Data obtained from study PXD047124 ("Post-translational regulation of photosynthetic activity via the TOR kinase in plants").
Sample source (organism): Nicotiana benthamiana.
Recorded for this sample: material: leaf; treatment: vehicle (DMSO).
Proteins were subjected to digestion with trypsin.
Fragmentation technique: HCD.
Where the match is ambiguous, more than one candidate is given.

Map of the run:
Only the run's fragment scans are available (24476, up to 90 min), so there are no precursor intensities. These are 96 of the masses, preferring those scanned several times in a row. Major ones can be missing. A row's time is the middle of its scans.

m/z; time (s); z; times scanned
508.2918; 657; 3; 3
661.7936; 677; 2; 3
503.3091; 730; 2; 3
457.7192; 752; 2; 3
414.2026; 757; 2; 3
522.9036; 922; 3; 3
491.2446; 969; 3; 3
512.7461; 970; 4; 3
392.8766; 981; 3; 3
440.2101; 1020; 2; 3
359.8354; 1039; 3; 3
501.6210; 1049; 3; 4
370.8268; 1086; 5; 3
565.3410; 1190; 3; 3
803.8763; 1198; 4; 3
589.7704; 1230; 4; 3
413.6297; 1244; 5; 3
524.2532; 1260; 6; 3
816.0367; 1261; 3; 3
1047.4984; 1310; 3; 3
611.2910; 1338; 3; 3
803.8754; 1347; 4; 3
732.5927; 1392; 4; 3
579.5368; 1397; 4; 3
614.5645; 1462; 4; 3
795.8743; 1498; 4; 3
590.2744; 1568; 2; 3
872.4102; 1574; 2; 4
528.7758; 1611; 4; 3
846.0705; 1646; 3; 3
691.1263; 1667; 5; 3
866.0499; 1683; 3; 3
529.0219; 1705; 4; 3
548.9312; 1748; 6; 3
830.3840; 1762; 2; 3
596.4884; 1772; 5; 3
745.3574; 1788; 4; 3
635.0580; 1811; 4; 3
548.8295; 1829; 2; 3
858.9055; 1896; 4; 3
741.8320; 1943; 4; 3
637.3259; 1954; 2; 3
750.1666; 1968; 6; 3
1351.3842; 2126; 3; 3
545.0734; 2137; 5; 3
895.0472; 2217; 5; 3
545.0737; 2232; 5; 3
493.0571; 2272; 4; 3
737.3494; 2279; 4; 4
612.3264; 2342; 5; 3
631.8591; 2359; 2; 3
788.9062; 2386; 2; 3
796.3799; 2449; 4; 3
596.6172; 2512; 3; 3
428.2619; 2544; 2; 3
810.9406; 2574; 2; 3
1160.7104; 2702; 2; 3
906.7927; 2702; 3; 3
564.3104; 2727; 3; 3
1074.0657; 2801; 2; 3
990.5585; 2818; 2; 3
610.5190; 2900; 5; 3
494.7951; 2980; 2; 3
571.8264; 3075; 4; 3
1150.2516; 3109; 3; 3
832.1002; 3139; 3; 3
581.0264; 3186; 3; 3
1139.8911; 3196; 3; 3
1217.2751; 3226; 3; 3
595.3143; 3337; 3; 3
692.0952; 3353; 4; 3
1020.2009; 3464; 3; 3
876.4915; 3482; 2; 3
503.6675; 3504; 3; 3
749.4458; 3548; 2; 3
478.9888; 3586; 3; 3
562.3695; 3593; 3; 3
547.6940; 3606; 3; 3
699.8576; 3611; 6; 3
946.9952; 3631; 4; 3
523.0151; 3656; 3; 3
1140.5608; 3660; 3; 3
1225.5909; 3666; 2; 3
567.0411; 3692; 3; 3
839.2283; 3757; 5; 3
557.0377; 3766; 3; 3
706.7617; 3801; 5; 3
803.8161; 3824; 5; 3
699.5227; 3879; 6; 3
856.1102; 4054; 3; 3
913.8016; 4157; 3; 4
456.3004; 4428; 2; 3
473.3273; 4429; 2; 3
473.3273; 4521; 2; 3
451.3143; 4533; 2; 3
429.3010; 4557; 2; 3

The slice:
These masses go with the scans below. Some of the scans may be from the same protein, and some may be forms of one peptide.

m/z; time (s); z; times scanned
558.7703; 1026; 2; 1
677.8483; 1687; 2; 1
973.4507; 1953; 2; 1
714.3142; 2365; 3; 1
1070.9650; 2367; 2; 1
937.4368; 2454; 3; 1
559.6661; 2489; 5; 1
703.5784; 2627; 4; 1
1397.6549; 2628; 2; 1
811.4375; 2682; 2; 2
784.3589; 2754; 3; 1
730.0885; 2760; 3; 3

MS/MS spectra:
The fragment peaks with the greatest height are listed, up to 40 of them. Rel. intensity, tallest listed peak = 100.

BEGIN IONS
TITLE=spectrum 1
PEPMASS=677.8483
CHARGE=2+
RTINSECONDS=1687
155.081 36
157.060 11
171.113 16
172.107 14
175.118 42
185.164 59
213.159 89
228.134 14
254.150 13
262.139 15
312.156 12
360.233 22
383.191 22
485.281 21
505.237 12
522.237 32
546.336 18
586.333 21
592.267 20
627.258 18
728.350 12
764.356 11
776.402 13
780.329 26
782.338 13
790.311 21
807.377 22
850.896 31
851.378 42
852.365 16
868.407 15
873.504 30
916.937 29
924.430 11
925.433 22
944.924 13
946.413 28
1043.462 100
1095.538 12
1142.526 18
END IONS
Sequence: IVVPGVYYSDDK (confidence 0.99)
From: Catalase (CAT1, C6FFS2, Nicotiana benthamiana)
Interpreted peaks:
155.081 → internal-PG
185.164 → a2
213.159 → b2
254.150 → internal-VPG
262.139 → y2
522.237 → y9++
627.258 → y5
946.413 → y8
1043.462 → y9
1142.526 → y10

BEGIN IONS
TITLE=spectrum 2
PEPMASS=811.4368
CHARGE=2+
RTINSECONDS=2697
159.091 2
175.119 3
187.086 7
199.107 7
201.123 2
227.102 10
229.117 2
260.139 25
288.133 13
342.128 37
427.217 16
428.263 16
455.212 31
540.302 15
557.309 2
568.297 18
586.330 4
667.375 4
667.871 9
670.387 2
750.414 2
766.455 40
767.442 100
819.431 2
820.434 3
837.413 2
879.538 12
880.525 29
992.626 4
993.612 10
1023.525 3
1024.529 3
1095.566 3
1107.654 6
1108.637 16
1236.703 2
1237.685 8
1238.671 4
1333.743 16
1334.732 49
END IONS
Sequence: TWPEDILPLQ[+0.9840]PVGR (confidence 0.99)
From: Catalase (CAT1, C6FFS2, Nicotiana benthamiana)
Interpreted peaks:
159.091 → Imm-W
175.119 → y1
199.107 → internal-PE-CO
201.123 → internal-DI-CO
227.102 → internal-PE
229.117 → internal-DI
260.139 → a2
288.133 → b2
342.128 → internal-PED
428.263 → y4
455.212 → internal-PEDI
557.309 → y5
568.297 → internal-PEDIL
667.871 → y12++
670.387 → y6
750.414 → y7-NH3
767.442 → y7
837.413 → b7-H2O
880.525 → y8
993.612 → y9
1108.637 → y10
1237.685 → y11
1334.732 → y12

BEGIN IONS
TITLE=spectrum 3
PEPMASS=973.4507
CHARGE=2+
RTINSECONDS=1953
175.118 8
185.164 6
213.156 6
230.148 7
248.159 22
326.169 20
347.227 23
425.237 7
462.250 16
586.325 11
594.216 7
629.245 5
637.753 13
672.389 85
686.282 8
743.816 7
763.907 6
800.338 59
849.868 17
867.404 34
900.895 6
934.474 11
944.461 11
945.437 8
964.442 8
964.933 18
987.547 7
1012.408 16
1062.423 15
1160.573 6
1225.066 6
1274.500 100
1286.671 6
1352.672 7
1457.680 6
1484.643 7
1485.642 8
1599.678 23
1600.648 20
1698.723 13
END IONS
Sequence: PDHEDRFDFDPLDVTK (confidence 0.99)
From: Catalase (CAT1, C6FFS2, Nicotiana benthamiana)
Interpreted peaks:
230.148 → y2-H2O
248.159 → y2
326.169 → internal-DPL
347.227 → y3
425.237 → internal-PLDV
462.250 → y4
594.216 → b5
629.245 → b10-NH3++
637.753 → b10++
672.389 → y6
686.282 → b11++
800.338 → b13++
849.868 → b14++
867.404 → y14++
934.474 → y8
964.442 → prec-H2O++
964.933 → prec-NH3++
1012.408 → b8
1274.500 → b10
1352.672 → y11
1484.643 → b12
1485.642 → b12 M+1
1599.678 → b13
1698.723 → b14

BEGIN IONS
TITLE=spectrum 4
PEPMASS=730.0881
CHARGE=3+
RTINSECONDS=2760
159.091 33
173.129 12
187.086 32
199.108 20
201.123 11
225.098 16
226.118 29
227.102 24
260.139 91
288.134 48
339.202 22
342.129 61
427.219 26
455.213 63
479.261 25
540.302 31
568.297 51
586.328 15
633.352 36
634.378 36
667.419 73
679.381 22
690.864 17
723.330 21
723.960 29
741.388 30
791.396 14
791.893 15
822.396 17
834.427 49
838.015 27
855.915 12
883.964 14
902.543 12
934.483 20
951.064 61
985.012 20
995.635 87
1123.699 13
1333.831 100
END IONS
Relative to scan 2, this peptide measures about 566.38 Da heavier. The peaks in common include that scan's b2. Moved by the same mass, divided by the ion's charge: scan 2's y5 to 1123.699 (y10 here), y7 to 1333.831 (y12 here), y12++ to 951.064 (y17++ here).
Sequence: TWPEDILPLQPVGRLVLNK (confidence 0.90)
From: Catalase (CAT1, C6FFS2, Nicotiana benthamiana)
Interpreted peaks:
159.091 → Imm-W
199.108 → internal-PE-CO
226.118 → internal-QP
227.102 → internal-PE
260.139 → a2
288.134 → b2
339.202 → internal-PLQ
342.129 → internal-PED
455.213 → internal-PEDI
568.297 → internal-PEDIL
634.378 → y17+++
667.419 → y12++
723.960 → y13++
838.015 → y15++
902.543 → y16++
951.064 → y17++
995.635 → y9
1123.699 → y10
1333.831 → y12

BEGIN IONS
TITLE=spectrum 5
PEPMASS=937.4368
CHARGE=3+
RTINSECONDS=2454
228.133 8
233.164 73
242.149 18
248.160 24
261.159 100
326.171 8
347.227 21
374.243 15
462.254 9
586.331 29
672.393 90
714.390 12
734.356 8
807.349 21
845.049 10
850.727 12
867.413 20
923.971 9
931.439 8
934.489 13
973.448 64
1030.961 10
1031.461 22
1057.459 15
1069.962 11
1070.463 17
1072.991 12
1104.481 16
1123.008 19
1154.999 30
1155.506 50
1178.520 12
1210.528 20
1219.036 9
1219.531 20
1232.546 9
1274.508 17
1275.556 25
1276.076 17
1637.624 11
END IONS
Against scan 3, the neutral mass is about 864.40 Da heavier. Shared peaks include that scan's y2, y3, y4, y6, y8 and y14++. Moved by the same mass, divided by the ion's charge: scan 3's b10++ to 1069.962 (b17++ here), b13++ to 1232.546 (b20++ here).
Sequence: LFIQTM[+15.9949]DPDHEDRFDFDPLDVTK (confidence 0.99)
From: Catalase (CAT1, C6FFS2, Nicotiana benthamiana)
Interpreted peaks:
233.164 → a2
242.149 → internal-IQ
248.160 → y2
261.159 → b2
326.171 → internal-DPL
347.227 → y3
374.243 → b3
462.254 → y4
586.331 → b5-NH3
672.393 → y6
734.356 → y12++
867.413 → y14++
931.439 → prec-H2O+++
934.489 → y8
973.448 → y16++
1030.961 → y17++
1031.461 → y17++ M+1
1069.962 → b17++
1070.463 → b17++ M+1
1104.481 → y18++
1123.008 → y19-CH4SO++
1154.999 → y19++
1155.506 → y19++ M+1
1210.528 → y20-NH3++
1219.036 → y20++
1219.531 → y20++ M+1
1232.546 → b20++
1275.556 → y21++

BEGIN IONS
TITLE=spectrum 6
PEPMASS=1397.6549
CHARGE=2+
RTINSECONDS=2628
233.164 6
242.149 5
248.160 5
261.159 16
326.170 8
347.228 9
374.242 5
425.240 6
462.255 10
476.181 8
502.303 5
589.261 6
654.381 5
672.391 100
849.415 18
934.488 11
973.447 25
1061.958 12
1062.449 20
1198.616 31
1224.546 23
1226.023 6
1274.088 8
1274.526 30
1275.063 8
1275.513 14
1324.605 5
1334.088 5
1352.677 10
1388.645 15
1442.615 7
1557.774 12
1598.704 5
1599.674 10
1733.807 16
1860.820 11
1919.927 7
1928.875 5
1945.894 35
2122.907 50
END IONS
Relative to scan 5, this peptide measures about 15.99 Da lighter. Shared peaks include that scan's b2, b3, y2, y3, y4, y6, y8 and y16++. Moved by the same mass, divided by the ion's charge: that scan's b17++ to 1061.958, b20++ to 1224.546.
Sequence: LFIQTMDPDHEDRFDFDPLDVTK (confidence 0.99)
From: Catalase (CAT1, C6FFS2, Nicotiana benthamiana)
Interpreted peaks:
233.164 → a2
242.149 → internal-IQ
248.160 → y2
261.159 → b2
326.170 → internal-DPL
347.228 → y3
374.242 → b3
425.240 → internal-PLDV
462.255 → y4
476.181 → internal-QTMD
502.303 → b4
654.381 → y6-H2O
672.391 → y6
849.415 → b7
934.488 → y8
973.447 → y16++
1061.958 → b17++
1224.546 → b20++
1274.088 → b21++
1324.605 → b22++
1352.677 → y11
1388.645 → prec-H2O++
1442.615 → b12
1598.704 → b13
1733.807 → y14
1860.820 → b15
1928.875 → y16-NH3
1945.894 → y16
2122.907 → b17

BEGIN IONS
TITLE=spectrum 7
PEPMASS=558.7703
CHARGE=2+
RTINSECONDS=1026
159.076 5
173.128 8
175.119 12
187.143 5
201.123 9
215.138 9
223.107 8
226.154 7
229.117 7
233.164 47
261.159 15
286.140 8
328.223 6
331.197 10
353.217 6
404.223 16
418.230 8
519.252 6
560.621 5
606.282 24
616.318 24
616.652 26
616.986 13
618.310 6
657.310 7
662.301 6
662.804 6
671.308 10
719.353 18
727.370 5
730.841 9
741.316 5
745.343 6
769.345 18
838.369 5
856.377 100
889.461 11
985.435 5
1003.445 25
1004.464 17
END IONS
Sequence: IFSYSDTQR (confidence 0.99)
From: Catalase (CAT1, C6FFS2, Nicotiana benthamiana)
Interpreted peaks:
175.119 → y1
233.164 → a2
261.159 → b2
404.223 → y3
519.252 → y4
606.282 → y5
769.345 → y6
838.369 → y7-H2O
856.377 → y7
985.435 → y8-H2O
1003.445 → y8

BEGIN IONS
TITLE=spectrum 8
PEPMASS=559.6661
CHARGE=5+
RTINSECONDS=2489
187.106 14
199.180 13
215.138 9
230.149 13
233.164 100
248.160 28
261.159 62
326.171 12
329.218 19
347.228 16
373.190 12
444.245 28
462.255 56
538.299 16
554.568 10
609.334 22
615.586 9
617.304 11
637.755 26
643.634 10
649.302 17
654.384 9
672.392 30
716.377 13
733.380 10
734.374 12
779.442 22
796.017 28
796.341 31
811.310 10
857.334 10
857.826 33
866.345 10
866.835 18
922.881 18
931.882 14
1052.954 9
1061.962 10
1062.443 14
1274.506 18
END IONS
The same neutral mass as scan 6, in a different charge state, but 2 min earlier. The peaks in common include scan 6's b2, b17++, y2, y3, y4 and y6.
Sequence: LFIQTMDPDHEDRFDFDPLDVTK (confidence 0.90)
From: Catalase (CAT1, C6FFS2, Nicotiana benthamiana)
Interpreted peaks:
230.149 → y2-H2O
233.164 → a2
248.160 → y2
261.159 → b2
326.171 → internal-DPL
329.218 → y3-H2O
347.228 → y3
444.245 → y4-H2O
462.255 → y4
649.302 → y16+++
654.384 → y6-H2O
672.392 → y6
716.377 → b6-H2O
1052.954 → b17-H2O++
1061.962 → b17++

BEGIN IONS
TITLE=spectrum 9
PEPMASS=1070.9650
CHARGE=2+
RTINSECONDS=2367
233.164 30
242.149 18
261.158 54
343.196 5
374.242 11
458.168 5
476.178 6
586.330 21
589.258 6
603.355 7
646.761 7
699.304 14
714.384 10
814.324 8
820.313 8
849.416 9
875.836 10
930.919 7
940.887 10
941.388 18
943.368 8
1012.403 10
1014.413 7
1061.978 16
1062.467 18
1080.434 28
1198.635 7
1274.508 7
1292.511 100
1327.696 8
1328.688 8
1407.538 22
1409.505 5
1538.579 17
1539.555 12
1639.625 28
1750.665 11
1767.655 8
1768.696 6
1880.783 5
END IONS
Against scan 6, this peptide measures about 653.38 Da lighter. Recurring here: scan 6's b2, b3 and b7. Shifted by that mass, divided by the ion's charge: scan 6's y11 to 699.304 (y5 here), y14 to 1080.434 (y8 here), y16 to 1292.511 (y10 here), y16++ to 646.761 (y10++ here).
Sequence: LFIQTMDPDHEDRFDFD (confidence 0.99)
From: Catalase (CAT1, C6FFS2, Nicotiana benthamiana)
Interpreted peaks:
233.164 → a2
242.149 → internal-IQ
261.158 → b2
343.196 → internal-IQT
374.242 → b3
476.178 → internal-QTMD
586.330 → b5-NH3
603.355 → b5
646.761 → y10++
699.304 → y5
814.324 → y6
820.313 → y13++
849.416 → b7
875.836 → y14-NH3++
930.919 → b15++
940.887 → y15++
941.388 → y15++ M+1
943.368 → y7
1014.413 → y16++
1061.978 → prec-H2O++
1062.467 → prec-NH3++
1080.434 → y8
1274.508 → y10-H2O
1292.511 → y10
1407.538 → y11
1538.579 → y12
1639.625 → y13
1750.665 → y14-NH3
1880.783 → y15

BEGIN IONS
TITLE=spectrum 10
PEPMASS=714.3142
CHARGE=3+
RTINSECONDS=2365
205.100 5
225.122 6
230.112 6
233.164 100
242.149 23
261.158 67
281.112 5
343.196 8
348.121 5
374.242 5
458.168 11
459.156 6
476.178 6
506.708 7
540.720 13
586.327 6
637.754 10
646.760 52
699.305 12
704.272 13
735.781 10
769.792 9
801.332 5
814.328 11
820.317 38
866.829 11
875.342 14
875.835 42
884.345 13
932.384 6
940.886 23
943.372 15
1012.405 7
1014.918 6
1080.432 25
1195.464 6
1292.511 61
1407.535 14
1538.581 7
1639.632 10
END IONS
Same neutral mass as scan 9, in a different charge state and at about the same time. Shared peaks include scan 9's y8, y10, y10++, y11, y12, y13, y13++ and y15++.
Sequence: LFIQTMDPDHEDRFDFD (confidence 0.99)
From: Catalase (CAT1, C6FFS2, Nicotiana benthamiana)
Interpreted peaks:
230.112 → internal-QT
233.164 → a2
242.149 → internal-IQ
261.158 → b2
281.112 → y2
343.196 → internal-IQT
348.121 → internal-TMD
374.242 → b3
459.156 → internal-MDPD
476.178 → internal-QTMD
540.720 → y8++
637.754 → y10-H2O++
646.760 → y10++
699.305 → y5
704.272 → y11++
769.792 → y12++
814.328 → y6
820.317 → y13++
875.342 → y14-H2O++
875.835 → y14-NH3++
884.345 → y14++
940.886 → y15++
943.372 → y7
1080.432 → y8
1195.464 → y9
1292.511 → y10
1407.535 → y11
1538.581 → y12
1639.632 → y13

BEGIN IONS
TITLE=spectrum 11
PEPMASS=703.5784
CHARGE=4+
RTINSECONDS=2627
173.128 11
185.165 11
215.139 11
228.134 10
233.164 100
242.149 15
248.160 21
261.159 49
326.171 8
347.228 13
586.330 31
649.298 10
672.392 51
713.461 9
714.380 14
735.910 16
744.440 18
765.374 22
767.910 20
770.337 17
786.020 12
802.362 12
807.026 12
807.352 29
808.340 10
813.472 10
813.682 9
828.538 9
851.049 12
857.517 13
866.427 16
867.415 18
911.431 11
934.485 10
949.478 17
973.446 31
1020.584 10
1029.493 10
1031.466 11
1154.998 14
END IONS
Sequence: LFIQTM[+15.9949]DPDHEDRFDFDPLDVTK at M+1 (confidence 0.75); alternatively LFIQ[+0.9840]TM[+15.9949]DPDHEDRFDFDPLDVTK (confidence 0.10)
The 1 Da shift has two readings: isotope or deamidation.
From: Catalase (CAT1, C6FFS2, Nicotiana benthamiana)
Interpreted peaks (top candidate):
233.164 → a2
242.149 → internal-IQ
248.160 → y2
261.159 → b2
326.171 → internal-DPL
347.228 → y3
649.298 → y16+++
672.392 → y6
770.337 → y19+++
867.415 → y14++
934.485 → y8
973.446 → y16++
1154.998 → y19++

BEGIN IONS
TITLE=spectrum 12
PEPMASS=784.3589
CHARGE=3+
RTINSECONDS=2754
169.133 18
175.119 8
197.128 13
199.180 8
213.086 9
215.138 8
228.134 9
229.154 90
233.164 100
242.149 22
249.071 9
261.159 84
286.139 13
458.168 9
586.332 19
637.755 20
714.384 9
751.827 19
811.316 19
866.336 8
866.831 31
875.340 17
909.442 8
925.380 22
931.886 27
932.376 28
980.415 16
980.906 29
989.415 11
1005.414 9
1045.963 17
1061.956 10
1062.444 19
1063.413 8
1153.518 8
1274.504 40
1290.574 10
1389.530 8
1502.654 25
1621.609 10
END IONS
Compared with scan 10, this peptide measures about 210.13 Da heavier. Shared peaks include that scan's b2. Shifted by that mass, divided by the ion's charge: that scan's y5 to 909.442 (y7 here), y7 to 1153.518 (y9 here), y8 to 1290.574 (y10 here), y10 to 1502.654 (y12 here), y10++ to 751.827 (y12++ here).
Sequence: LFIQTMDPDHEDRFDFDPL (confidence 0.90)
From: Catalase (CAT1, C6FFS2, Nicotiana benthamiana)
Interpreted peaks:
213.086 → internal-DP
229.154 → y2
233.164 → a2
242.149 → internal-IQ
261.159 → b2
586.332 → b5-NH3
751.827 → y12++
866.336 → y14-NH3++
909.442 → y7
925.380 → y15++
980.415 → y16-H2O++
980.906 → y16-NH3++
989.415 → y16++
1045.963 → y17++
1061.956 → b17++
1153.518 → y9
1290.574 → y10
1502.654 → y12

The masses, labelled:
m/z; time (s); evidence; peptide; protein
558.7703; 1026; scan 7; IFSYSDTQR; CAT1
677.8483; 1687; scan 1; IVVPGVYYSDDK; CAT1
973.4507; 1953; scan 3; PDHEDRFDFDPLDVTK; CAT1
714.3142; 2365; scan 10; LFIQTMDPDHEDRFDFD; CAT1
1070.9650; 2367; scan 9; LFIQTMDPDHEDRFDFD; CAT1
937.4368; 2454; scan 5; LFIQTM[+15.9949]DPDHEDRFDFDPLDVTK; CAT1
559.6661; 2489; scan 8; LFIQTMDPDHEDRFDFDPLDVTK; CAT1
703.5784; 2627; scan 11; LFIQTM[+15.9949]DPDHEDRFDFDPLDVTK at M+1 (uncertain); CAT1
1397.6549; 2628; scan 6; LFIQTMDPDHEDRFDFDPLDVTK; CAT1
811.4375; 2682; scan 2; TWPEDILPLQ[+0.9840]PVGR; CAT1
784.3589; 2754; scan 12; LFIQTMDPDHEDRFDFDPL; CAT1
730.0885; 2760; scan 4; TWPEDILPLQPVGRLVLNK; CAT1

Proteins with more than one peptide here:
- Scans 1, 2, 3, 4, 5, 6, 7, 8, 9, 10, 11 and 12: 8 peptides of Catalase (CAT1, C6FFS2, Nicotiana benthamiana). These scans cover residues 269-310, 328-339 and 345-353 of its 492 residues.